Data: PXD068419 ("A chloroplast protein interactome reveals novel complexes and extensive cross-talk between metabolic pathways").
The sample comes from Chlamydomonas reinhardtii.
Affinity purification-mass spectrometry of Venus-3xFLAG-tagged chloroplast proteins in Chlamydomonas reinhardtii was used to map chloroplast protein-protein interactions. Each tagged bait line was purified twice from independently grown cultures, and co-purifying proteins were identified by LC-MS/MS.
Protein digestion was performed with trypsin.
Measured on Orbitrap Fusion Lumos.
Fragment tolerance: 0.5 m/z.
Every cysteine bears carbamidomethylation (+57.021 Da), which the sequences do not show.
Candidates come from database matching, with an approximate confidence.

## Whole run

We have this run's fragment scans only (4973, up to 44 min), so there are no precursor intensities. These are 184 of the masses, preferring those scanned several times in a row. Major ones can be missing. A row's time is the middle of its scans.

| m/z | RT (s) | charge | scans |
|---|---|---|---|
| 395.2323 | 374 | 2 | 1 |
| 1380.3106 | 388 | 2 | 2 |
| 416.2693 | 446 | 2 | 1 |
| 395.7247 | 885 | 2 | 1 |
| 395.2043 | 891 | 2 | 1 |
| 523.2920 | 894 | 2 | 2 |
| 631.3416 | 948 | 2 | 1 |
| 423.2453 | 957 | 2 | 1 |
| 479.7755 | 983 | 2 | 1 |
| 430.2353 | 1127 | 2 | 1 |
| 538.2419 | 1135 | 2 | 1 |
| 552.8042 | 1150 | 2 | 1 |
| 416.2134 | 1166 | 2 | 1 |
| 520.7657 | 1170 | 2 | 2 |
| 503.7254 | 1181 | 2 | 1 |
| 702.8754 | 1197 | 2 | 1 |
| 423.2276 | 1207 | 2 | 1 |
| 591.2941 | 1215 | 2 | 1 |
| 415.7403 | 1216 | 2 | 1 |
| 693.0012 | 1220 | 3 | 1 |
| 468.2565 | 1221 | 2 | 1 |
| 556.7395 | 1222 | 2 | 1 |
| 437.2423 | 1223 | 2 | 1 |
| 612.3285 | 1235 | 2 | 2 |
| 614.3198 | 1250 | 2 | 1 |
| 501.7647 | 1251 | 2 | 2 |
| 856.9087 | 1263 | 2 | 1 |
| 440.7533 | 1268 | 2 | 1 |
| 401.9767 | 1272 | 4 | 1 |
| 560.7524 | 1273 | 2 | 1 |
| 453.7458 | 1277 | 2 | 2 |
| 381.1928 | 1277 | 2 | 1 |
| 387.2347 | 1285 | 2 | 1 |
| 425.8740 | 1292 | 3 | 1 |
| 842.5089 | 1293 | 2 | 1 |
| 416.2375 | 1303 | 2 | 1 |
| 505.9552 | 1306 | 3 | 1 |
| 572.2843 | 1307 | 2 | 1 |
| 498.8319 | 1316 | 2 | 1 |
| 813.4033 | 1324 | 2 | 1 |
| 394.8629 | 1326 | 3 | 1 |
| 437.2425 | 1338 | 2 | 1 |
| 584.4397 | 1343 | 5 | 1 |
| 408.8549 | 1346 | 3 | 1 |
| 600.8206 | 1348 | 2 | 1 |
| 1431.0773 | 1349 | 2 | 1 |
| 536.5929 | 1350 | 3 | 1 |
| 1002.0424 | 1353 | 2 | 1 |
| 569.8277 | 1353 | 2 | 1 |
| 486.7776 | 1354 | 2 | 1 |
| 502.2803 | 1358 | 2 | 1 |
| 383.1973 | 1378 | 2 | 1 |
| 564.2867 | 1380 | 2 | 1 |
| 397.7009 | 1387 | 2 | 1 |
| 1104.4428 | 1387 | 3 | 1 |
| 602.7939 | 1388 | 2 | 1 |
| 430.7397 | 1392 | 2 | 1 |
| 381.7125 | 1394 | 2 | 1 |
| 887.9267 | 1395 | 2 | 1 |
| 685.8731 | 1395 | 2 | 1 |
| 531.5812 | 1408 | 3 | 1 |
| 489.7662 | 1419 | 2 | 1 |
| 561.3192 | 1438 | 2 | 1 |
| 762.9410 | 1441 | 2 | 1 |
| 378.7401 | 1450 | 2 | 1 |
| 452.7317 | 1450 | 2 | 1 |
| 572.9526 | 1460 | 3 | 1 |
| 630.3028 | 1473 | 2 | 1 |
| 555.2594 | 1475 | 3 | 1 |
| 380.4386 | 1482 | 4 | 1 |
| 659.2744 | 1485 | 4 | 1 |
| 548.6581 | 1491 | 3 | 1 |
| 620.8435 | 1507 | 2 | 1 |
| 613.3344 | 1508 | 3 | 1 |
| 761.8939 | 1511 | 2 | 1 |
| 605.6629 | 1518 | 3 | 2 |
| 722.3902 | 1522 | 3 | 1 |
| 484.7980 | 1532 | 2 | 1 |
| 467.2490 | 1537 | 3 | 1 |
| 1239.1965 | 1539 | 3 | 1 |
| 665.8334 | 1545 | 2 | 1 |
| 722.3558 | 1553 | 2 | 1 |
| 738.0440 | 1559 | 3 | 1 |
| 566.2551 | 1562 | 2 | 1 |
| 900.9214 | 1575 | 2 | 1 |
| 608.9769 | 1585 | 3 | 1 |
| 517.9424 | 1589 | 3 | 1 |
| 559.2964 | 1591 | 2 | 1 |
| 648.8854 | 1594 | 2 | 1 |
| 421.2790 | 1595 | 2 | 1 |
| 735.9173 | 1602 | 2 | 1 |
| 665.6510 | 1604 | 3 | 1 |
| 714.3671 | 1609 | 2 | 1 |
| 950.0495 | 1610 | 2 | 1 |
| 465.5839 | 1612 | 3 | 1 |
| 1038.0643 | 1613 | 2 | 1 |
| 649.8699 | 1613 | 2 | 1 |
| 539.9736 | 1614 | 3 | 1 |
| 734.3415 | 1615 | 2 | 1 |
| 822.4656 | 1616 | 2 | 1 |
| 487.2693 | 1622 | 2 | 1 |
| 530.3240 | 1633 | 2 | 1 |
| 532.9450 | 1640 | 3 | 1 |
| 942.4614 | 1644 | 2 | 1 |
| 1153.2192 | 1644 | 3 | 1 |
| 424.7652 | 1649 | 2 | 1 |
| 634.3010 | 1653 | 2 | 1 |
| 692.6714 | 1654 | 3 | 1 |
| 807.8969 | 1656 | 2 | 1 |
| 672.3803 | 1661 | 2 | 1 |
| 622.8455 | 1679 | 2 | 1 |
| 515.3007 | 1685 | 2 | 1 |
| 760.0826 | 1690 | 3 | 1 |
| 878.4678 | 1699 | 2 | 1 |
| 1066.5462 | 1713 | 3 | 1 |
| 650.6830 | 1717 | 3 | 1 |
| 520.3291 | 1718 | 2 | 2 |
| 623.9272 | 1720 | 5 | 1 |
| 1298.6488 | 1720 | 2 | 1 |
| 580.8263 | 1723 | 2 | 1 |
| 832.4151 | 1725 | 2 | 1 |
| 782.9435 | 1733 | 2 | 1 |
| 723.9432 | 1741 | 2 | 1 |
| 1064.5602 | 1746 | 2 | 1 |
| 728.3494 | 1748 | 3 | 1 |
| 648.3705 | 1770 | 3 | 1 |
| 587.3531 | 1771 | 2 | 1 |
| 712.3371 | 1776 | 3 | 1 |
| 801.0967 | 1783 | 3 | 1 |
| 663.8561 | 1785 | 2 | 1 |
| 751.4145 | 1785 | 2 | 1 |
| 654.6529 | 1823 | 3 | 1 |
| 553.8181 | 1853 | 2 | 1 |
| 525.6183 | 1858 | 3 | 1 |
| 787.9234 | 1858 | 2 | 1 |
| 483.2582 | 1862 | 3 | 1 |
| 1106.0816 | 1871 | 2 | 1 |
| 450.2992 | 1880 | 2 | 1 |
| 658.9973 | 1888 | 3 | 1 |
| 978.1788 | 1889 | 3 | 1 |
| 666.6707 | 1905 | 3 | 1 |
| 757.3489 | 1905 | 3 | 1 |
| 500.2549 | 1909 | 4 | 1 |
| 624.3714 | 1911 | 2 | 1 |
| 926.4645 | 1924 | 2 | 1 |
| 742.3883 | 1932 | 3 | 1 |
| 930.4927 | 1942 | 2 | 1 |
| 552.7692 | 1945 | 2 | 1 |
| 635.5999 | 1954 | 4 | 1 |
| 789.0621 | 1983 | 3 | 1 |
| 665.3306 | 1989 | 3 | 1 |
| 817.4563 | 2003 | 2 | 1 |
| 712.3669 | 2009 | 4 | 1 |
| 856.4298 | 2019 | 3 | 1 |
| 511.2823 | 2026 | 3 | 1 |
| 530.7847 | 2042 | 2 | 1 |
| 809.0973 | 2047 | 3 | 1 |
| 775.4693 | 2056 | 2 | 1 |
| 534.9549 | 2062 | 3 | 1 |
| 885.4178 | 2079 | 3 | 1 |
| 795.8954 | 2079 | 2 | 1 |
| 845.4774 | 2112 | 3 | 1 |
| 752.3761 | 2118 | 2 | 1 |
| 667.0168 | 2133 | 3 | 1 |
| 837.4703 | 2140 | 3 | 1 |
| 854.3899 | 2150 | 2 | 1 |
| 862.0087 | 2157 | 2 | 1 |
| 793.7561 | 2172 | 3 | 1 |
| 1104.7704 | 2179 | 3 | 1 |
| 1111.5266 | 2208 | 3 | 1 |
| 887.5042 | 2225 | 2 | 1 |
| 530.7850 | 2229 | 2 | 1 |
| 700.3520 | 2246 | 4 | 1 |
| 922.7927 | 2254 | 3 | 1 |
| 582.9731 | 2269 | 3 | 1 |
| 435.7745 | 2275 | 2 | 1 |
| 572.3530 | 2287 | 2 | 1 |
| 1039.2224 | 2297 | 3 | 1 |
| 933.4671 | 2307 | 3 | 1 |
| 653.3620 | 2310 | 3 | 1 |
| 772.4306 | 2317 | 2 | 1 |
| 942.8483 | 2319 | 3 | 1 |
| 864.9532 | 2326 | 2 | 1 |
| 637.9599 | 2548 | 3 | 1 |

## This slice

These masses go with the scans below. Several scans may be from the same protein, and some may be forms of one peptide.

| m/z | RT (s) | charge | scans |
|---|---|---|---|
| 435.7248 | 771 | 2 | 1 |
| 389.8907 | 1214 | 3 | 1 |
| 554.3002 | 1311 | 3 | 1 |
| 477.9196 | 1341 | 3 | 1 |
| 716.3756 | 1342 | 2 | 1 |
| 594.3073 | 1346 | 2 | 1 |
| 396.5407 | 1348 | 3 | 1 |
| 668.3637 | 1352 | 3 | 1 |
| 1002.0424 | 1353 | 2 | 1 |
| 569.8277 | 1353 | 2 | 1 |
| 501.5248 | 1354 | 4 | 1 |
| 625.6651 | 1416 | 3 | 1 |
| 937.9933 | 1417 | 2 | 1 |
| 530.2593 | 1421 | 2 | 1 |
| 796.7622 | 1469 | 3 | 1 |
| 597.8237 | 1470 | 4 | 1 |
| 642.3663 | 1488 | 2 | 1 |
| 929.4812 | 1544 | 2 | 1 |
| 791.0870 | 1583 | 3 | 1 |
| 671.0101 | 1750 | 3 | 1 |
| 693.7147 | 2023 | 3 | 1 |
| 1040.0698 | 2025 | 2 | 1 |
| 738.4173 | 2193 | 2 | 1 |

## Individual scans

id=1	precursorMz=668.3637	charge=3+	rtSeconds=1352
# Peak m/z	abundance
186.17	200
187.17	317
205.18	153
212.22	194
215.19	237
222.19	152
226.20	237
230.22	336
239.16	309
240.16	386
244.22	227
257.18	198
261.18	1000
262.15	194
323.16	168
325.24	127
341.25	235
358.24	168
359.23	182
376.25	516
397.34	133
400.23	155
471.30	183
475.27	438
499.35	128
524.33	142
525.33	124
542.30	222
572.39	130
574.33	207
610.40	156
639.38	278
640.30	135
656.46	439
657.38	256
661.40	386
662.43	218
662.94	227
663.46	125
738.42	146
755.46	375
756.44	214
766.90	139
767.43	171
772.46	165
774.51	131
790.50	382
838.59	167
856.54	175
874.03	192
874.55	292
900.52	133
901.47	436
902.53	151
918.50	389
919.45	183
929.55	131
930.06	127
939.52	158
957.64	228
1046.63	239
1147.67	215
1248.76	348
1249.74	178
ID: KQTIANVTTKQESVVDNK
Probability correct: 0.99
Other possibilities: -
From: a variant or close relative of Small ribosomal subunit protein uS3c (rps3, Q08365)
Ion assignments:
239.16 → b2-H2O
240.16 → b2-NH3
244.22 → y2-NH3
257.18 → b2
261.18 → y2
341.25 → b3-NH3
358.24 → b3
359.23 → y3-NH3
376.25 → y3
471.30 → b4
475.27 → y4
542.30 → b5
574.33 → y5
639.38 → b6-NH3
640.30 → b6-NH3 M+1
656.46 → b6
661.40 → y6
662.43 → y6 M+1
738.42 → b7-NH3
755.46 → b7
756.44 → b7 M+1
766.90 → y14 2+
772.46 → y7-H2O
790.50 → y7
838.59 → b8-H2O
856.54 → b8
874.03 → y16 2+
900.52 → y8-H2O
901.47 → y8-NH3
902.53 → y8-NH3 M+1
918.50 → y8
919.45 → y8 M+1
957.64 → b9
1046.63 → y9
1147.67 → y10
1248.76 → y11
1249.74 → y11 M+1

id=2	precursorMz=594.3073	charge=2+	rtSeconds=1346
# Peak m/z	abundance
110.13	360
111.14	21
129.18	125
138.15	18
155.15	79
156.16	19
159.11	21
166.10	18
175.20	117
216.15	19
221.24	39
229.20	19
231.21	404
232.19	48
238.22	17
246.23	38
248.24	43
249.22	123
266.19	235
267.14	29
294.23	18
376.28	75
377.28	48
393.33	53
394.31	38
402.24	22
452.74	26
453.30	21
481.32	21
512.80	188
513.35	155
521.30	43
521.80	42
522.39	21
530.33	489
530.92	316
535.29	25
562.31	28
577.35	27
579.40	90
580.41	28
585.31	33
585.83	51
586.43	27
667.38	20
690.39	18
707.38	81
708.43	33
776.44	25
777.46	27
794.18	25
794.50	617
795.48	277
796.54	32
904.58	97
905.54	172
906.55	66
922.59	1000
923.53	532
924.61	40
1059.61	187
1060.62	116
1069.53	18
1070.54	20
ID: KHQSQWFAR
Probability correct: 0.99
Other possibilities: -
From: Small ribosomal subunit protein uS3c (rps3, Q08365)
Ion assignments:
110.13 → immonium H
159.11 → immonium W
175.20 → y1
229.20 → y2-NH3
238.22 → a2
246.23 → y2
248.24 → b2-H2O
249.22 → b2-NH3
266.19 → b2
393.33 → y3
394.31 → b3
481.32 → b4
530.33 → y8 2+
562.31 → y4-NH3
579.40 → y4
580.41 → y4 M+1
690.39 → y5-NH3
707.38 → y5
708.43 → y5 M+1
776.44 → y6-H2O
794.50 → y6
795.48 → b6
796.54 → b6 M+1
904.58 → y7-H2O
905.54 → y7-NH3
906.55 → y7-NH3 M+1
922.59 → y7
923.53 → y7 M+1
1059.61 → y8
1060.62 → y8 M+1

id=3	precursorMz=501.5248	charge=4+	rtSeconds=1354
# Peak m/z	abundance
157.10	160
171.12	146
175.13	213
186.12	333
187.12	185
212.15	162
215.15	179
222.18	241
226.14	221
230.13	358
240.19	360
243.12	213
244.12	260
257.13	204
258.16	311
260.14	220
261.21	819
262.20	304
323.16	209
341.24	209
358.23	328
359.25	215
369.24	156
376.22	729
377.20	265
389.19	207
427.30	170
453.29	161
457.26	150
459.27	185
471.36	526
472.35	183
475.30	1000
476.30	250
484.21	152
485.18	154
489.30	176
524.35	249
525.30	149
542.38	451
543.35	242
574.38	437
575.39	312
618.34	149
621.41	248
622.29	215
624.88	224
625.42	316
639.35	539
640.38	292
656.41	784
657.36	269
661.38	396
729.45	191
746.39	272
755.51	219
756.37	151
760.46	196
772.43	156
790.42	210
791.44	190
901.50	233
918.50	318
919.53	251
Same neutral mass as scan 1, at another charge and at about the same time. The peaks in common include scan 1's b7, y2, y3, y4, y5, y6, y7 and y8.
ID: KQTIANVTTKQESVVDNK
Probability correct: 0.99
Other possibilities: -
From: a variant or close relative of Small ribosomal subunit protein uS3c (rps3, Q08365)
Ion assignments:
240.19 → b2-NH3
244.12 → y2-NH3
257.13 → b2
261.21 → y2
341.24 → b3-NH3
358.23 → b3
376.22 → y3
377.20 → y3 M+1
453.29 → b4-H2O
457.26 → y4-H2O
471.36 → b4
472.35 → b4 M+1
475.30 → y4
476.30 → y4 M+1
542.38 → b5
574.38 → y5
624.88 → y11 2+
639.35 → b6-NH3
640.38 → b6-NH3 M+1
656.41 → b6
657.36 → b6 M+1
661.38 → y6
755.51 → b7
772.43 → y7-H2O
790.42 → y7
901.50 → y8-NH3
918.50 → y8

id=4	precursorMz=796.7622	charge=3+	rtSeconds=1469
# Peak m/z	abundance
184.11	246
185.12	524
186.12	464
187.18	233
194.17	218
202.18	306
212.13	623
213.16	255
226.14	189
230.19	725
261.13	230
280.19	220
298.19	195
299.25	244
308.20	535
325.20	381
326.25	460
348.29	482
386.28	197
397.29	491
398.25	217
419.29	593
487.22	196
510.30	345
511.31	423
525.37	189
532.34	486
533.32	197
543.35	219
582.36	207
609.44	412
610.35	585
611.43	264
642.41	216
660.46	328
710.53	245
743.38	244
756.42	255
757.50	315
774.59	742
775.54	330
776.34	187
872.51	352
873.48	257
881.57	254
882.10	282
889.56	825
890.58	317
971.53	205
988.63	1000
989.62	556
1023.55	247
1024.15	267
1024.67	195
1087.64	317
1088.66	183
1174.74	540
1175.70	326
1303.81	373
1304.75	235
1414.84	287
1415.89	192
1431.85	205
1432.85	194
ID: QTIANVTTKQESVVDNKLASNK
Probability correct: 0.99
Other possibilities: -
From: a variant or close relative of Small ribosomal subunit protein uS3c (rps3, Q08365)
Ion assignments:
202.18 → a2
230.19 → b2
261.13 → y2
326.25 → b3-NH3
348.29 → y3
397.29 → b4-NH3
419.29 → y4
510.30 → b5-H2O
511.31 → b5-NH3
532.34 → y5
533.32 → y5 M+1
543.35 → b10 2+
609.44 → b6-H2O
610.35 → b6-NH3
611.43 → b6-NH3 M+1
642.41 → b12-H2O 2+ or y6-H2O
660.46 → y6
710.53 → b7-H2O or b20 3+
756.42 → y7-H2O
757.50 → y7-NH3
774.59 → y7
775.54 → y7 M+1
872.51 → y8-NH3 or y16-H2O 2+
881.57 → y16 2+
889.56 → y8
890.58 → y8 M+1
971.53 → y9-NH3
988.63 → y9
989.62 → y9 M+1
1023.55 → y19 2+
1087.64 → y10
1088.66 → y10 M+1
1174.74 → y11
1175.70 → y11 M+1
1303.81 → y12
1304.75 → y12 M+1
1414.84 → y13-NH3
1415.89 → y13-NH3 M+1
1431.85 → y13
1432.85 → y13 M+1

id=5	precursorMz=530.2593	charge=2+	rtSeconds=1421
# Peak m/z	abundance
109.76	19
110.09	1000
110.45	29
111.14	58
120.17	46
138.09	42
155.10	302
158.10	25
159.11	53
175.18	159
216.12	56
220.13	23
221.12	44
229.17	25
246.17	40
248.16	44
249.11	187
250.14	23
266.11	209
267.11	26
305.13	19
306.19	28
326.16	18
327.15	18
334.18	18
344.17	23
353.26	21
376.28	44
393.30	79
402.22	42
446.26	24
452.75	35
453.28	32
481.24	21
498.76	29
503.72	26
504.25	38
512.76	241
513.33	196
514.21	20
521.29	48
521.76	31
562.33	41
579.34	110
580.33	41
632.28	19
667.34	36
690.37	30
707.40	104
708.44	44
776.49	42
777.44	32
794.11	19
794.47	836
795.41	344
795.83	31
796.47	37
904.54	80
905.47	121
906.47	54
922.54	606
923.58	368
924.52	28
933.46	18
Compared with scan 2, this peptide measures about 128.10 Da lighter. Recurring here: that scan's y1, y2, y3, y4, y5, y6 and y7. Moved by the same mass: that scan's b3 to 266.11 (b2 here), b4 to 353.26 (b3 here), b6 to 667.34 (b5 here).
ID: HQSQWFAR
Probability correct: 0.99
Other possibilities: -
From: Small ribosomal subunit protein uS3c (rps3, Q08365)
Ion assignments:
120.17 → immonium F
158.10 → y1-NH3
159.11 → immonium W
175.18 → y1
229.17 → y2-NH3
246.17 → y2
248.16 → b2-H2O
249.11 → b2-NH3
266.11 → b2
353.26 → b3
376.28 → y3-NH3
393.30 → y3
481.24 → b4
521.29 → parent-H2O 2+
562.33 → y4-NH3
579.34 → y4
580.33 → y4 M+1
667.34 → b5
690.37 → y5-NH3
707.40 → y5
708.44 → y5 M+1
776.49 → y6-H2O
794.47 → y6
795.41 → y6 M+1
904.54 → y7-H2O
905.47 → y7-NH3
906.47 → y7-NH3 M+1
922.54 → y7
923.58 → y7 M+1

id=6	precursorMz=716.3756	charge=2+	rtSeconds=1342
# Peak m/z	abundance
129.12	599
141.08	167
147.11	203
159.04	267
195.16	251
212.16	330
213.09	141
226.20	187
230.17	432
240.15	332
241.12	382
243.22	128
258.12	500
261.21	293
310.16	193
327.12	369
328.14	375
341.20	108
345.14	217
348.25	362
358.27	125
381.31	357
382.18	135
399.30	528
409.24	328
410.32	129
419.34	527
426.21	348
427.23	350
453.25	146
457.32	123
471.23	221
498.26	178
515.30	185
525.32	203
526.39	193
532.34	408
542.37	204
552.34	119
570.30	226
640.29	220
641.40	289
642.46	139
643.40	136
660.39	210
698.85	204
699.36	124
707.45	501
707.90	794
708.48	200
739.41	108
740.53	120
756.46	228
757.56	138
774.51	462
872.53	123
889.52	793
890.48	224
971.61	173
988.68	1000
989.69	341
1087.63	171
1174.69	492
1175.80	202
Relative to scan 4, this peptide measures about 956.53 Da lighter. The peaks in common include that scan's y4, y5, y6, y7, y8, y9, y10 and y11.
ID: QESVVDNKLASNK
Probability correct: 0.99
Other possibilities: -
From: a variant or close relative of Small ribosomal subunit protein uS3c (rps3, Q08365)
Ion assignments:
129.12 → y1-H2O
147.11 → y1
230.17 → a2
240.15 → b2-H2O
241.12 → b2-NH3
243.22 → y2-H2O
258.12 → b2
261.21 → y2
327.12 → b3-H2O
328.14 → b3-NH3
345.14 → b3
348.25 → y3
419.34 → y4
426.21 → b4-H2O
427.23 → b4-NH3
515.30 → a5 or y5-NH3
525.32 → b5-H2O
532.34 → y5
640.29 → b6-H2O
641.40 → b6-NH3
660.39 → y6
707.45 → parent-H2O 2+
756.46 → y7-H2O
757.56 → y7-H2O M+1
774.51 → y7
872.53 → y8-NH3 or a8
889.52 → y8
890.48 → y8 M+1
971.61 → y9-NH3
988.68 → y9
989.69 → y9 M+1
1087.63 → y10
1174.69 → y11
1175.80 → y11 M+1

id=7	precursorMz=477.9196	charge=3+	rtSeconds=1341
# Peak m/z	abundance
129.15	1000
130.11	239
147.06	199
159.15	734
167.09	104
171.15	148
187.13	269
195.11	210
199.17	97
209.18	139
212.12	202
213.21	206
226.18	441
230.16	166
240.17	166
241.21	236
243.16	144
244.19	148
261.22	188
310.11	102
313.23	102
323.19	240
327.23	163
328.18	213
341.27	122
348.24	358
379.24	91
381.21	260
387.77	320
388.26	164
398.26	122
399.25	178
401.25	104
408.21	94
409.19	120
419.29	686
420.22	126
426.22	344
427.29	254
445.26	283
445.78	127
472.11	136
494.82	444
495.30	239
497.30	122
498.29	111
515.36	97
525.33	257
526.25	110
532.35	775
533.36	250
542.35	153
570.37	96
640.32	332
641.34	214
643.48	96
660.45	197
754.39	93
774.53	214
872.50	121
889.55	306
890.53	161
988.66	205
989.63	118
Same neutral mass as scan 6, in a different charge state and at about the same time. The peaks in common include that scan's y2, y3, y4, y5, y6, y7, y8 and y9.
ID: QESVVDNKLASNK
Probability correct: 0.99
Other possibilities: -
From: a variant or close relative of Small ribosomal subunit protein uS3c (rps3, Q08365)
Ion assignments:
129.15 → y1-H2O
147.06 → y1
230.16 → a2
240.17 → b2-H2O
243.16 → y2-H2O
244.19 → y2-NH3
261.22 → y2
327.23 → b3-H2O
328.18 → b3-NH3
348.24 → y3
387.77 → y7 2+
401.25 → y4-H2O
419.29 → y4
420.22 → y4 M+1
426.22 → b4-H2O
445.26 → y8 2+
472.11 → parent-H2O 3+
494.82 → y9 2+
515.36 → y5-NH3 or a5
525.33 → b5-H2O
526.25 → b5-H2O M+1
532.35 → y5
533.36 → y5 M+1
640.32 → b6-H2O
660.45 → y6
754.39 → b7-H2O
774.53 → y7
872.50 → y8-NH3 or a8
889.55 → y8
890.53 → y8 M+1
988.66 → y9
989.63 → y9 M+1

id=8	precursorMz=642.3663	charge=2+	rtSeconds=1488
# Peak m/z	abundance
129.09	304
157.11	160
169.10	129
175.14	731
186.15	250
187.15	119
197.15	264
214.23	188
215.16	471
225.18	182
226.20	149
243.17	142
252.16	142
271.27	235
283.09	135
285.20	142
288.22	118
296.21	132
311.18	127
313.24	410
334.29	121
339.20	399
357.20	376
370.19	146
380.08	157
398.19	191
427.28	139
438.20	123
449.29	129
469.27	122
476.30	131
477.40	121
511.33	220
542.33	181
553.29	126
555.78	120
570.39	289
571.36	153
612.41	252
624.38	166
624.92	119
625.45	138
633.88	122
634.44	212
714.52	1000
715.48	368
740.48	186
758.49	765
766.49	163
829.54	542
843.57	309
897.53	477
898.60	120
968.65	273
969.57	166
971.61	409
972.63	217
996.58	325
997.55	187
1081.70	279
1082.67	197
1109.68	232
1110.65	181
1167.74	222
ID: VGRQEPVMVLR
Probability correct: 0.99
Other possibilities: -
From: S1 motif domain-containing protein (CHLRE_12g490000v5, A0A2K3D261)
Ion assignments:
129.09 → a2
157.11 → b2
175.14 → y1
271.27 → y2-NH3
285.20 → a3
288.22 → y2
296.21 → b3-NH3
313.24 → b3
334.29 → b6 2+
542.33 → a5
553.29 → b5-NH3
570.39 → b5
714.52 → y6
715.48 → y6 M+1
766.49 → b7
843.57 → y7
897.53 → b8
898.60 → b8 M+1
968.65 → a9
971.61 → y8
972.63 → y8 M+1
996.58 → b9
997.55 → b9 M+1
1081.70 → a10
1109.68 → b10
1167.74 → y10-NH3

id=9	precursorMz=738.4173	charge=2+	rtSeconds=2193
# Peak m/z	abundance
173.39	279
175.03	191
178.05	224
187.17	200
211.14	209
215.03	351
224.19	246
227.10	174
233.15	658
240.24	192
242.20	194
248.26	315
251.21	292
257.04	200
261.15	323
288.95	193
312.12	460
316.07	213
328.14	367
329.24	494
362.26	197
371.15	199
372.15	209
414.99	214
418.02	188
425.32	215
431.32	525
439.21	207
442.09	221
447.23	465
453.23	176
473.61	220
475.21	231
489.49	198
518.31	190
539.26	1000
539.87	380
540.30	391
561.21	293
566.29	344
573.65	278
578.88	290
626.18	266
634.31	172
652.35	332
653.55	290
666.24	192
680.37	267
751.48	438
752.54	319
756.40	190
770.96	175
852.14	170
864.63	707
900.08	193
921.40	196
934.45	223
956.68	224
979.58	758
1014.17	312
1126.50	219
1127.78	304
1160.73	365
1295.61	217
ID: YSVFDLVLPLPGR
Probability correct: 0.99
Other possibilities: -
From: TRUD domain-containing protein (CHLRE_01g007651v5, A0A2K3E560)
Ion assignments:
175.03 → y1
233.15 → b2-H2O
251.21 → b2
329.24 → y3
425.32 → y4-NH3
442.09 → y4
539.26 → y5
652.35 → y6
751.48 → y7
864.63 → y8
979.58 → y9
1126.50 → y10

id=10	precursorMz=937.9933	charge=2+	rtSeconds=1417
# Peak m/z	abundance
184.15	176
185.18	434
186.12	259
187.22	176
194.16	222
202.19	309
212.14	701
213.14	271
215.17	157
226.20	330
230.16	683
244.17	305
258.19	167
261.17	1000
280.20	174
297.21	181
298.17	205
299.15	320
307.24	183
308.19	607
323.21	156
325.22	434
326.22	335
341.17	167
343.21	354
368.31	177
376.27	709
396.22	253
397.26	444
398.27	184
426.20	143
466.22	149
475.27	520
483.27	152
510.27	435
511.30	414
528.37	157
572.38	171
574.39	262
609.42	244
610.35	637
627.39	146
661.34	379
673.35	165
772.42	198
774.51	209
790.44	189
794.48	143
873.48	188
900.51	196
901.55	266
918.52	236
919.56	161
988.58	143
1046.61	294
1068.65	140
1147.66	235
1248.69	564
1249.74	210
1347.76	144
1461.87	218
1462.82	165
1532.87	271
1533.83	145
Compared with scan 1, the neutral mass is about 128.10 Da lighter. The peaks in common include scan 1's y4, y5, y6, y7, y8, y9, y10 and y11. Moved by the same mass: scan 1's b3 to 230.16 (b2 here), b4 to 343.21 (b3 here), b6 to 528.37 (b5 here), b7 to 627.39 (b6 here).
ID: QTIANVTTKQESVVDNK
Probability correct: 0.99
Other possibilities: -
From: a variant or close relative of Small ribosomal subunit protein uS3c (rps3, Q08365)
Ion assignments:
202.19 → a2
212.14 → b2-H2O
230.16 → b2
244.17 → y2-NH3
261.17 → y2
325.22 → b3-H2O
343.21 → b3
376.27 → y3
396.22 → b4-H2O
397.26 → b4-NH3
475.27 → y4
510.27 → b5-H2O
528.37 → b5
574.39 → y5
609.42 → b6-H2O
610.35 → b6-NH3
627.39 → b6
661.34 → y6
772.42 → y7-H2O
790.44 → y7
900.51 → y8-H2O
901.55 → y8-NH3
918.52 → y8
919.56 → y8 M+1
1046.61 → y9
1068.65 → b10-NH3
1147.66 → y10
1248.69 → y11
1249.74 → y11 M+1
1347.76 → y12
1461.87 → y13
1462.82 → y13 M+1
1532.87 → y14
1533.83 → y14 M+1

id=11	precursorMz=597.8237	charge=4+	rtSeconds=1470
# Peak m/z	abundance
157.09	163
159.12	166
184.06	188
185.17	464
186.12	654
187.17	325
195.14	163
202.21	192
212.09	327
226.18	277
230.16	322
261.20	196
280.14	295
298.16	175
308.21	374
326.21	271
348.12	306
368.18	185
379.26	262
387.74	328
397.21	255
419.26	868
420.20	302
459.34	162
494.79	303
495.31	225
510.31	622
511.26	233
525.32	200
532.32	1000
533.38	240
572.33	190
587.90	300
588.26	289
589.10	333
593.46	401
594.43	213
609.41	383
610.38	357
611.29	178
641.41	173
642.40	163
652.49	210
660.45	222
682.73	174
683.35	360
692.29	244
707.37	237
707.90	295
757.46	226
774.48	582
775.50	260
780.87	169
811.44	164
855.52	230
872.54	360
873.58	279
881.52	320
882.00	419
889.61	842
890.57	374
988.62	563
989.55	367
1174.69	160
The same neutral mass as scan 4, at another charge and at about the same time. Shared peaks include that scan's y4, y5, y6, y7, y8, y9, y11 and y16 2+.
ID: QTIANVTTKQESVVDNKLASNK
Probability correct: 0.99
Other possibilities: -
From: a variant or close relative of Small ribosomal subunit protein uS3c (rps3, Q08365)
Ion assignments:
202.21 → a2
212.09 → b2-H2O
230.16 → b2
261.20 → y2
326.21 → b3-NH3
348.12 → y3
387.74 → y7 2+
397.21 → b4-NH3
419.26 → y4
420.20 → y4 M+1
494.79 → y9 2+
510.31 → b5-H2O
532.32 → y5
533.38 → y5 M+1
587.90 → y11 2+
593.46 → parent-H2O 4+
609.41 → b6-H2O
652.49 → y12 2+
660.45 → y6
682.73 → y19 3+
707.37 → y13-H2O 2+
757.46 → y7-NH3
774.48 → y7
775.50 → y7 M+1
780.87 → y14 2+
811.44 → b8-H2O
881.52 → y16 2+
889.61 → y8
890.57 → y8 M+1
988.62 → y9
989.55 → y9 M+1
1174.69 → y11

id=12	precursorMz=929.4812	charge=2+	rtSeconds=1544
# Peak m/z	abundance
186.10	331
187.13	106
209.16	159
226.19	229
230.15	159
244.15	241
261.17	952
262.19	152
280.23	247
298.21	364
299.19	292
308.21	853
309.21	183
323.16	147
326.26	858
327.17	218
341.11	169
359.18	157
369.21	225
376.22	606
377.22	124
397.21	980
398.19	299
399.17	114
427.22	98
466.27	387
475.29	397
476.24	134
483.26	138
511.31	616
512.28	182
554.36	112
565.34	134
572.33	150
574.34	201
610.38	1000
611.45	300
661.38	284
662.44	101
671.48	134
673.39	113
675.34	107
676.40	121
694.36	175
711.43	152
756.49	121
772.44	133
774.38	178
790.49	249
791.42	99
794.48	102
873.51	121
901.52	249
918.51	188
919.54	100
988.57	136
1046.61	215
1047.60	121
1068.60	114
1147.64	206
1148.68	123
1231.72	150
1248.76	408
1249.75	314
Compared with scan 10, the neutral mass is about 17.02 Da lighter. Recurring here: that scan's y4, y5, y6, y7, y8, y9, y10 and y11. Moved by the same mass: that scan's b3 to 326.26, b5 to 511.31, b6 to 610.38.
ID: (pyro)-QTIANVTTKQESVVDNK
Probability correct: 0.99
Other possibilities: -
From: a variant or close relative of Small ribosomal subunit protein uS3c (rps3, Q08365)
Ion assignments:
244.15 → y2-NH3
261.17 → y2
298.21 → a3
308.21 → b3-H2O
326.26 → b3
359.18 → y3-NH3
369.21 → a4
376.22 → y3
377.22 → y3 M+1
397.21 → b4
398.19 → b4 M+1
475.29 → y4
476.24 → y4 M+1
483.26 → a5
511.31 → b5
512.28 → b5 M+1
574.34 → y5
610.38 → b6
611.45 → b6 M+1
661.38 → y6
662.44 → y6 M+1
694.36 → b7-NH3
711.43 → b7
772.44 → y7-H2O
790.49 → y7
791.42 → y7 M+1
794.48 → b8-H2O
901.52 → y8-NH3
918.51 → y8
919.54 → y8 M+1
1046.61 → y9
1047.60 → y9 M+1
1068.60 → b10
1147.64 → y10
1148.68 → y10 M+1
1231.72 → y11-NH3
1248.76 → y11
1249.75 → y11 M+1

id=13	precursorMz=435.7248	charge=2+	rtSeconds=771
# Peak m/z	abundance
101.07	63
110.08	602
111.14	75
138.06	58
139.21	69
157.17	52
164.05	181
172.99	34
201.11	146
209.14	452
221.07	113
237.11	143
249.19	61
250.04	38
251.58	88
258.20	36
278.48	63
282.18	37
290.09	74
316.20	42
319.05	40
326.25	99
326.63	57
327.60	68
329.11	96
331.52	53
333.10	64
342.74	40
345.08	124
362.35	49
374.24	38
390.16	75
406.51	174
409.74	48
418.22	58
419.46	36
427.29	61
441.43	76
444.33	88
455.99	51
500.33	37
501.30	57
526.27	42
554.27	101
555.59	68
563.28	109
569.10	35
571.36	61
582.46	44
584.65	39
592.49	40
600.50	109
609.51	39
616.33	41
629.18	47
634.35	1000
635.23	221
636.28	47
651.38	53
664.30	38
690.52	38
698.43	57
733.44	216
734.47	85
ID: HVAETTGR
Probability correct: 0.65
Other possibilities: -
From: S1 motif domain-containing protein (CHLRE_12g490000v5, A0A2K3D261), if the peptide is right
Ion assignments:
157.17 → y1-H2O
209.14 → a2
237.11 → b2
290.09 → b3-H2O
316.20 → y3-NH3
333.10 → y3
563.28 → y5
616.33 → y6-H2O
634.35 → y6
635.23 → y6 M+1
733.44 → y7
734.47 → y7 M+1

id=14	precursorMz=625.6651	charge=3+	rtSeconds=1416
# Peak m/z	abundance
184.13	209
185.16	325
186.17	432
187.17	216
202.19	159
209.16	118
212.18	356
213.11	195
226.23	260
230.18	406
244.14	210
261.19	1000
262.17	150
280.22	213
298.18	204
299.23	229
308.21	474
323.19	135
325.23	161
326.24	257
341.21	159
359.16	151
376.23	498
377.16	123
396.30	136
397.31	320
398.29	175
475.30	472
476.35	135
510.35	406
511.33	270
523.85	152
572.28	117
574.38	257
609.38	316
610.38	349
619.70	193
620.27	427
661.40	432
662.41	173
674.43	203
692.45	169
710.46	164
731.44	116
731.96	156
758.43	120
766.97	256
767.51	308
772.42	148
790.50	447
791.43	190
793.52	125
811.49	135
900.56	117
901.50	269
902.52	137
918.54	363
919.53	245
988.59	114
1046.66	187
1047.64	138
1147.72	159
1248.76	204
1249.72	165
The same neutral mass as scan 10, in a different charge state and at about the same time. Recurring here: scan 10's y4, y5, y6, y7, y8, y9, y10 and y11.
ID: QTIANVTTKQESVVDNK
Probability correct: 0.99
Other possibilities: -
From: a variant or close relative of Small ribosomal subunit protein uS3c (rps3, Q08365)
Ion assignments:
202.19 → a2
212.18 → b2-H2O
230.18 → b2
244.14 → y2-NH3
261.19 → y2
325.23 → b3-H2O
326.24 → b3-NH3
376.23 → y3
377.16 → y3 M+1
396.30 → b4-H2O
475.30 → y4
476.35 → y4 M+1
510.35 → b5-H2O
523.85 → y9 2+
574.38 → y5
609.38 → b6-H2O
610.38 → b6-NH3
619.70 → parent-H2O 3+
661.40 → y6
662.41 → y6 M+1
674.43 → y12 2+
710.46 → b7-H2O
731.44 → y13 2+
766.97 → y14 2+
772.42 → y7-H2O
790.50 → y7
791.43 → y7 M+1
811.49 → b8-H2O
901.50 → y8-NH3
902.52 → y8-NH3 M+1
918.54 → y8
919.53 → y8 M+1
1046.66 → y9
1047.64 → y9 M+1
1147.72 → y10
1248.76 → y11
1249.72 → y11 M+1

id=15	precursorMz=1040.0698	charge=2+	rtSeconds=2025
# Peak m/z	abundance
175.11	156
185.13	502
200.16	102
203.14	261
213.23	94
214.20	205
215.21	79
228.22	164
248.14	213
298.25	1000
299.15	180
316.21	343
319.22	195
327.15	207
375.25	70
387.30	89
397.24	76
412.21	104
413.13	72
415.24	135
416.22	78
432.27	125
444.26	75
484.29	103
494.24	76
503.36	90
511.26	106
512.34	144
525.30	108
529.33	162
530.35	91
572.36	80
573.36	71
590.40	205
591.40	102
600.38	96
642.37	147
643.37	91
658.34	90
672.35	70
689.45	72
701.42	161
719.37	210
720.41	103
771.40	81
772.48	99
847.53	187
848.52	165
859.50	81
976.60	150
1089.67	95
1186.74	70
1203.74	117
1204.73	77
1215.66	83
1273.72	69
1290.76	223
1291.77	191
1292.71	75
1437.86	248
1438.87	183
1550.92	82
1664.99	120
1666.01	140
ID: TTLVNLFSNLEKESALATK
Probability correct: 0.99
Other possibilities: -
From: Small ribosomal subunit protein uS3c (rps3, Q08365)
Ion assignments:
175.11 → a2
185.13 → b2-H2O
203.14 → b2
248.14 → y2
298.25 → b3-H2O
316.21 → b3
319.22 → y3
387.30 → a4
397.24 → b4-H2O
415.24 → b4
432.27 → y4
503.36 → y5
511.26 → b5-H2O
512.34 → b5-NH3
529.33 → b5
572.36 → y6-H2O
590.40 → y6
591.40 → y6 M+1
642.37 → b6
701.42 → y7-H2O
719.37 → y7 or y13 2+
771.40 → b7-H2O
772.48 → b7-NH3
847.53 → y8
859.50 → b8-NH3
976.60 → y9
1089.67 → y10
1186.74 → y11-NH3
1203.74 → y11
1215.66 → b11-NH3
1273.72 → y12-NH3
1290.76 → y12
1291.77 → y12 M+1
1437.86 → y13
1438.87 → y13 M+1
1550.92 → y14
1664.99 → y15
1666.01 → y15 M+1

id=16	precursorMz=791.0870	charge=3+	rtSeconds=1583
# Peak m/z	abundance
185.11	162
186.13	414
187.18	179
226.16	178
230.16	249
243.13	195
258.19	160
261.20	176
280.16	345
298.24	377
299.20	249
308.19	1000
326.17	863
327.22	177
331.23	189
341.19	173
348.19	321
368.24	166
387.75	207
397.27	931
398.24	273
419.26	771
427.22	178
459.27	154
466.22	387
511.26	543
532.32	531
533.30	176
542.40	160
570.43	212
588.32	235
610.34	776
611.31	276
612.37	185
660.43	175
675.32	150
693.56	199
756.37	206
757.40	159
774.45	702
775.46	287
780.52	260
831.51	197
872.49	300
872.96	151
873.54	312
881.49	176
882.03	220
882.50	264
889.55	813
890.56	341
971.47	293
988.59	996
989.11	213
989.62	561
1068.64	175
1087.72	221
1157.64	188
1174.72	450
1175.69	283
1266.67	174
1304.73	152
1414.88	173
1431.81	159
Compared with scan 4, the neutral mass is about 17.03 Da lighter. Shared peaks include scan 4's y6, y7, y8, y9, y10, y11, y13 and y16 2+.
ID: (pyro)-QTIANVTTKQESVVDNKLASNK
Probability correct: 0.99
Other possibilities: -
From: a variant or close relative of Small ribosomal subunit protein uS3c (rps3, Q08365)
Ion assignments:
185.11 → a2
243.13 → y2-H2O
261.20 → y2
298.24 → a3
308.19 → b3-H2O
326.17 → b3
348.19 → y3
387.75 → y7 2+
397.27 → b4
398.24 → b4 M+1
419.26 → y4
511.26 → b5
532.32 → y5
533.30 → y5 M+1
588.32 → y11 2+ or y16 3+
610.34 → b6
611.31 → b6 M+1
660.43 → y6
756.37 → y7-H2O
774.45 → y7
775.46 → y7 M+1
780.52 → y14 2+
872.49 → y8-NH3 or y16-H2O 2+
881.49 → y16 2+
889.55 → y8
890.56 → y8 M+1
971.47 → y9-NH3
988.59 → y9
1068.64 → b10
1087.72 → y10
1157.64 → y11-NH3
1174.72 → y11
1175.69 → y11 M+1
1266.67 → b12-H2O
1431.81 → y13

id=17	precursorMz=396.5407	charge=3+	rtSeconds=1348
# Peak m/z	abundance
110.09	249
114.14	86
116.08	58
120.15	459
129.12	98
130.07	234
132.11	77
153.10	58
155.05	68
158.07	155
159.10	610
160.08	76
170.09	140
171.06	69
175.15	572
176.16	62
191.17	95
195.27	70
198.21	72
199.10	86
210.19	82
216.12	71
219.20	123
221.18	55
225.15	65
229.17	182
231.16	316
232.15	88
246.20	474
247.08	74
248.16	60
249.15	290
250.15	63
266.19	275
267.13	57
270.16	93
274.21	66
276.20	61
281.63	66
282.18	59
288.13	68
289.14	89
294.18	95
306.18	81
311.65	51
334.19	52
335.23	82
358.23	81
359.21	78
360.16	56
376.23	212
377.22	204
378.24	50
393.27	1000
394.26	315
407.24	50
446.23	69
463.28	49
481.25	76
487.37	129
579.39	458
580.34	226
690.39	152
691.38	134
The same neutral mass as scan 2, at another charge and at about the same time. The peaks in common include scan 2's b2, b4, y1, y2, y3 and y4.
ID: KHQSQWFAR
Probability correct: 0.99
Other possibilities: -
From: Small ribosomal subunit protein uS3c (rps3, Q08365)
Ion assignments:
110.09 → immonium H
120.15 → immonium F
159.10 → immonium W
175.15 → y1
229.17 → y2-NH3
246.20 → y2
249.15 → b2-NH3
266.19 → b2
376.23 → b3-H2O or y3-NH3
393.27 → y3
481.25 → b4
579.39 → y4
580.34 → y4 M+1
690.39 → y5-NH3

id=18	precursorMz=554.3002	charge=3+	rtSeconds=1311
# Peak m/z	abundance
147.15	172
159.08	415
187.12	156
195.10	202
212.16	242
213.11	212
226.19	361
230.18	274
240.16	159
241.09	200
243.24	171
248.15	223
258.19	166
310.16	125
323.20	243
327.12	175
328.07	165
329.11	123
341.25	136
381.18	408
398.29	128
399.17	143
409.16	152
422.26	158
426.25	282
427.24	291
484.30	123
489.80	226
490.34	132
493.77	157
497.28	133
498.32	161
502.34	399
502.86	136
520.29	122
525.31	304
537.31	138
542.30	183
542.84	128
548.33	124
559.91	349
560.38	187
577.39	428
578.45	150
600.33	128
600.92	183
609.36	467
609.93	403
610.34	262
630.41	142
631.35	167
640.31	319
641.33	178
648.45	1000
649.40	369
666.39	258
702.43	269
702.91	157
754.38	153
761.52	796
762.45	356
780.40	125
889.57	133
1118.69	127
Compared with scan 7, this peptide measures about 229.14 Da heavier. The peaks in common include scan 7's y1. Shifted by that mass: scan 7's y2 to 490.34 (y4 here), y3 to 577.39 (y5 here), y4 to 648.45 (y6 here), y5 to 761.52 (y7 here), y6 to 889.57 (y8 here).
ID: QESVVDNKLASNKTK
Probability correct: 0.99
Other possibilities: -
From: a variant or close relative of Small ribosomal subunit protein uS3c (rps3, Q08365)
Ion assignments:
147.15 → y1
230.18 → a2 or y2-H2O
240.16 → b2-H2O
241.09 → b2-NH3
248.15 → y2
258.19 → b2
381.18 → y7 2+
426.25 → b4-H2O
427.24 → b4-NH3
490.34 → y4
498.32 → b9-H2O 2+
502.34 → y9 2+
525.31 → b5-H2O
542.84 → b10 2+
548.33 → parent-H2O 3+
559.91 → y10 2+
577.39 → y5
578.45 → y5 M+1
609.36 → y11 2+
631.35 → y6-NH3
640.31 → b6-H2O
648.45 → y6
649.40 → y6 M+1
702.43 → y13 2+
754.38 → b7-H2O
761.52 → y7
762.45 → y7 M+1
889.57 → y8
1118.69 → y10

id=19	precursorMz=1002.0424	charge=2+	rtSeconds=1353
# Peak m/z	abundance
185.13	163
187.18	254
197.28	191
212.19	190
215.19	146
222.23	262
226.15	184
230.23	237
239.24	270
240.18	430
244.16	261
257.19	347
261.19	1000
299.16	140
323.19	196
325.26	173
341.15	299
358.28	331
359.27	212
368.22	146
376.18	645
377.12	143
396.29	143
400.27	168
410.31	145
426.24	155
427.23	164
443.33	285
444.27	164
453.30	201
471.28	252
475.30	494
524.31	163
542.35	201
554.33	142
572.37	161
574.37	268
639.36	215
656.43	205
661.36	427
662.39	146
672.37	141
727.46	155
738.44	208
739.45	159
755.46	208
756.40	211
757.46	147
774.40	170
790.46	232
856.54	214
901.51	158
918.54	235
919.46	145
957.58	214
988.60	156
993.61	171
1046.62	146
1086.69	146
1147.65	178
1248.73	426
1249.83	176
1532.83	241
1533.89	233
Same neutral mass as scan 3, at another charge and at about the same time. Shared peaks include that scan's b7, y2, y3, y4, y5, y6, y7 and y8.
ID: KQTIANVTTKQESVVDNK
Probability correct: 0.99
Other possibilities: -
From: a variant or close relative of Small ribosomal subunit protein uS3c (rps3, Q08365)
Ion assignments:
239.24 → b2-H2O
240.18 → b2-NH3
244.16 → y2-NH3
257.19 → b2
261.19 → y2
341.15 → b3-NH3
358.28 → b3
376.18 → y3
377.12 → y3 M+1
443.33 → a4
453.30 → b4-H2O
471.28 → b4
475.30 → y4
542.35 → b5
574.37 → y5
639.36 → b6-NH3
656.43 → b6
661.36 → y6
662.39 → y6 M+1
727.46 → a7
738.44 → b7-NH3
755.46 → b7
790.46 → y7
856.54 → b8
901.51 → y8-NH3
918.54 → y8
919.46 → y8 M+1
957.58 → b9
1046.62 → y9
1147.65 → y10
1248.73 → y11
1249.83 → y11 M+1
1532.83 → y14
1533.89 → y14 M+1

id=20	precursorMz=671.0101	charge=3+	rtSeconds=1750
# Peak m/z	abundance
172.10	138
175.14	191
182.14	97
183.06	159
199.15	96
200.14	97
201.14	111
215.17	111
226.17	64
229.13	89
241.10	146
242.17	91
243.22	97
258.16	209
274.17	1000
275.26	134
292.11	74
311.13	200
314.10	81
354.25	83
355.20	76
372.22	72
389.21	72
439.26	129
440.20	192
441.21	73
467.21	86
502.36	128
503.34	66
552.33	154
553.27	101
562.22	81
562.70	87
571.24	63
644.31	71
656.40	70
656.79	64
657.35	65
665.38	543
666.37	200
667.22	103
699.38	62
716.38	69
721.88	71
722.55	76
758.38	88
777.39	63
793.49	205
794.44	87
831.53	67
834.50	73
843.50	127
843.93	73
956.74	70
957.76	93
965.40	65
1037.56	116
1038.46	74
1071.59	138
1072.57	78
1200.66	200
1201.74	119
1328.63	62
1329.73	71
ID: QAQELLQEDYKYLDVR
Probability correct: 0.99
Other possibilities: -
From: Uncharacterized protein (CHLRE_10g444500v5, A8IHY1)
Ion assignments:
172.10 → a2
175.14 → y1
182.14 → b2-H2O
183.06 → b2-NH3
200.14 → b2
229.13 → b4 2+
274.17 → y2
311.13 → b3-NH3
372.22 → y3-NH3
389.21 → y3
439.26 → b4-H2O
440.20 → b4-NH3
441.21 → b4-NH3 M+1
502.36 → y4
552.33 → b5-H2O
562.22 → y13 3+
665.38 → y5
793.49 → y6
1037.56 → b9-H2O
1071.59 → y8
1072.57 → y8 M+1
1200.66 → y9
1201.74 → y9 M+1
1329.73 → b11-NH3

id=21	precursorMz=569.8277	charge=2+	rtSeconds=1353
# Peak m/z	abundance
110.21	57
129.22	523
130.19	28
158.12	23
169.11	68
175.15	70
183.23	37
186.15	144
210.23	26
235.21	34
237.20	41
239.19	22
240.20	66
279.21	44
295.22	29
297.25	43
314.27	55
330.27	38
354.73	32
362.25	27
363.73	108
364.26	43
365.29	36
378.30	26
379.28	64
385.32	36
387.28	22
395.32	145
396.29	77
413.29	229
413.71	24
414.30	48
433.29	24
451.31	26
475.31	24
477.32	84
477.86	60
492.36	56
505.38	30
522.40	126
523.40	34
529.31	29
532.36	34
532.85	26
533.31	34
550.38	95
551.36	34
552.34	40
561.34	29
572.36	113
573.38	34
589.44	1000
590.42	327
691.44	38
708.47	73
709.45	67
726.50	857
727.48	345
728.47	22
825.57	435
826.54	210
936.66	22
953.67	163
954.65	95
ID: GQKVHPLGFR
Probability correct: 0.99
Other possibilities: -
From: Small ribosomal subunit protein uS3c (rps3, Q08365)
Ion assignments:
110.21 → immonium H
169.11 → b2-NH3
175.15 → y1
186.15 → b2
295.22 → y5 2+
297.25 → b3-NH3
314.27 → b3
362.25 → y3-NH3
363.73 → y6 2+
379.28 → y3
385.32 → a4
395.32 → b4-H2O
413.29 → b4
475.31 → y4-NH3
477.32 → y8 2+
492.36 → y4
522.40 → a5
532.36 → b5-H2O
533.31 → b5-NH3
550.38 → b5
551.36 → b5 M+1
572.36 → y5-NH3
573.38 → y5-NH3 M+1
589.44 → y5
590.42 → y5 M+1
708.47 → y6-H2O
726.50 → y6
727.48 → y6 M+1
825.57 → y7
826.54 → y7 M+1
953.67 → y8
954.65 → y8 M+1

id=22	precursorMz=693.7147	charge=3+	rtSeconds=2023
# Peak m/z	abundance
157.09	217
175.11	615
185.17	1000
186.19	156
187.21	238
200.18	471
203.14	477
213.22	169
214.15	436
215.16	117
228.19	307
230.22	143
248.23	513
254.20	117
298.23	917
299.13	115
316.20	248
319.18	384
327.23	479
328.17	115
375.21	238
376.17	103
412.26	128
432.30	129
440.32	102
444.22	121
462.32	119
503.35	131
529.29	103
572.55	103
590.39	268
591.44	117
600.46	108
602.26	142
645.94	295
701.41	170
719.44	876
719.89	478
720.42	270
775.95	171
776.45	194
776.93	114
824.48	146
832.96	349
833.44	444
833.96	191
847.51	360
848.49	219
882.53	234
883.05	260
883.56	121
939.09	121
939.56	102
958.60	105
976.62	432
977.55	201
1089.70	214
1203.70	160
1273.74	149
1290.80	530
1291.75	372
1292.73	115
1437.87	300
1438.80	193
The same neutral mass as scan 15, at another charge and at about the same time. Recurring here: that scan's y5, y6, y8, y9, y10, y11, y12 and y13.
ID: TTLVNLFSNLEKESALATK
Probability correct: 0.99
Other possibilities: -
From: Small ribosomal subunit protein uS3c (rps3, Q08365)
Ion assignments:
175.11 → a2
185.17 → b2-H2O
203.14 → b2
230.22 → y2-H2O
248.23 → y2
298.23 → b3-H2O
316.20 → b3
319.18 → y3
432.30 → y4
503.35 → y5
529.29 → b5
590.39 → y6
591.44 → y6 M+1
602.26 → y11 2+
645.94 → y12 2+
701.41 → y7-H2O
719.44 → y7
775.95 → y14 2+
833.44 → y15 2+
847.51 → y8
848.49 → y8 M+1
882.53 → y16 2+
939.09 → y17 2+
976.62 → y9
977.55 → y9 M+1
1089.70 → y10
1203.70 → y11
1273.74 → y12-NH3
1290.80 → y12
1291.75 → y12 M+1
1437.87 → y13
1438.80 → y13 M+1

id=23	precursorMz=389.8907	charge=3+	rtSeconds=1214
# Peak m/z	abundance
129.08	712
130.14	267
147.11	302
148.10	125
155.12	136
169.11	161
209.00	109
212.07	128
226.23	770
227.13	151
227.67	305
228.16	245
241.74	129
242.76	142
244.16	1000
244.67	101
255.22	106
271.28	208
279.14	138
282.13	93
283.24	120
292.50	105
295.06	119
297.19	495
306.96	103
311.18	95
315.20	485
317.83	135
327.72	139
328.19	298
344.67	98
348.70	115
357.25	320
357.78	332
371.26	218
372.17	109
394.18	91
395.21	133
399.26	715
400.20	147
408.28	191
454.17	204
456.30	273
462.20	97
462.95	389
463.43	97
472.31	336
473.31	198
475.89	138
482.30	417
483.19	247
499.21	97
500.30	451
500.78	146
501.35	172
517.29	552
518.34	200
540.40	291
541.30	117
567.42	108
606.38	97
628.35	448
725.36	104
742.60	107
ID: NRGATQPKAPK
Probability correct: 0.99
Other possibilities: -
From: Small ribosomal subunit protein uS3c (rps3, Q08365)
Ion assignments:
129.08 → y1-H2O
147.11 → y1
226.23 → y2-H2O
244.16 → y2
297.19 → y3-H2O
311.18 → b3-NH3
315.20 → y3
328.19 → b3
371.26 → a4
399.26 → b4
400.20 → b4 M+1
462.95 → b9 2+
500.30 → b5
540.40 → y5
541.30 → y5 M+1
628.35 → b6
725.36 → b7

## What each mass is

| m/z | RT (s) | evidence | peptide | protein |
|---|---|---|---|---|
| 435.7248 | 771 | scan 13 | HVAETTGR (uncertain) | S1 motif domain-containing protein (A0A2K3D261), if the peptide is right |
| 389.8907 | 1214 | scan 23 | NRGATQPKAPK | rps3 |
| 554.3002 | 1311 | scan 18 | QESVVDNKLASNKTK | a variant or close relative of rps3 |
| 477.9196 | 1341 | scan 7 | QESVVDNKLASNK | a variant or close relative of rps3 |
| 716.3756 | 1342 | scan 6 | QESVVDNKLASNK | a variant or close relative of rps3 |
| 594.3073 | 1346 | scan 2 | KHQSQWFAR | rps3 |
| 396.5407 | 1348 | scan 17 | KHQSQWFAR | rps3 |
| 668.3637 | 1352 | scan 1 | KQTIANVTTKQESVVDNK | a variant or close relative of rps3 |
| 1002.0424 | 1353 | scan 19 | KQTIANVTTKQESVVDNK | a variant or close relative of rps3 |
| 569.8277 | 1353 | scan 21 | GQKVHPLGFR | rps3 |
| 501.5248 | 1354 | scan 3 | KQTIANVTTKQESVVDNK | a variant or close relative of rps3 |
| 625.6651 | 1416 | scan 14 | QTIANVTTKQESVVDNK | a variant or close relative of rps3 |
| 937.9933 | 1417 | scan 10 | QTIANVTTKQESVVDNK | a variant or close relative of rps3 |
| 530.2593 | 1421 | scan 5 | HQSQWFAR | rps3 |
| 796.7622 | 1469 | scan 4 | QTIANVTTKQESVVDNKLASNK | a variant or close relative of rps3 |
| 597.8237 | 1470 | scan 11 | QTIANVTTKQESVVDNKLASNK | a variant or close relative of rps3 |
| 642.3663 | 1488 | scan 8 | VGRQEPVMVLR | S1 motif domain-containing protein (A0A2K3D261) |
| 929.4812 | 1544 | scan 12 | (pyro)-QTIANVTTKQESVVDNK | a variant or close relative of rps3 |
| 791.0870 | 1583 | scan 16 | (pyro)-QTIANVTTKQESVVDNKLASNK | a variant or close relative of rps3 |
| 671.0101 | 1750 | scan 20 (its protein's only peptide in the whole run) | QAQELLQEDYKYLDVR | Uncharacterized protein (A8IHY1) (rests on one peptide) |
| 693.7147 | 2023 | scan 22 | TTLVNLFSNLEKESALATK | rps3 |
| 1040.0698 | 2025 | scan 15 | TTLVNLFSNLEKESALATK | rps3 |
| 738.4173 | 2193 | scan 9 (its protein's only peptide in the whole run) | YSVFDLVLPLPGR | TRUD domain-containing protein (A0A2K3E560) (rests on one peptide) |

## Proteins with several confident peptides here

- Scans 1, 2, 3, 4, 5, 6, 7, 10, 11, 12, 14, 15, 16, 17, 18, 19, 21, 22 and 23: 10 peptides of Small ribosomal subunit protein uS3c (rps3, Q08365) or of its close relatives.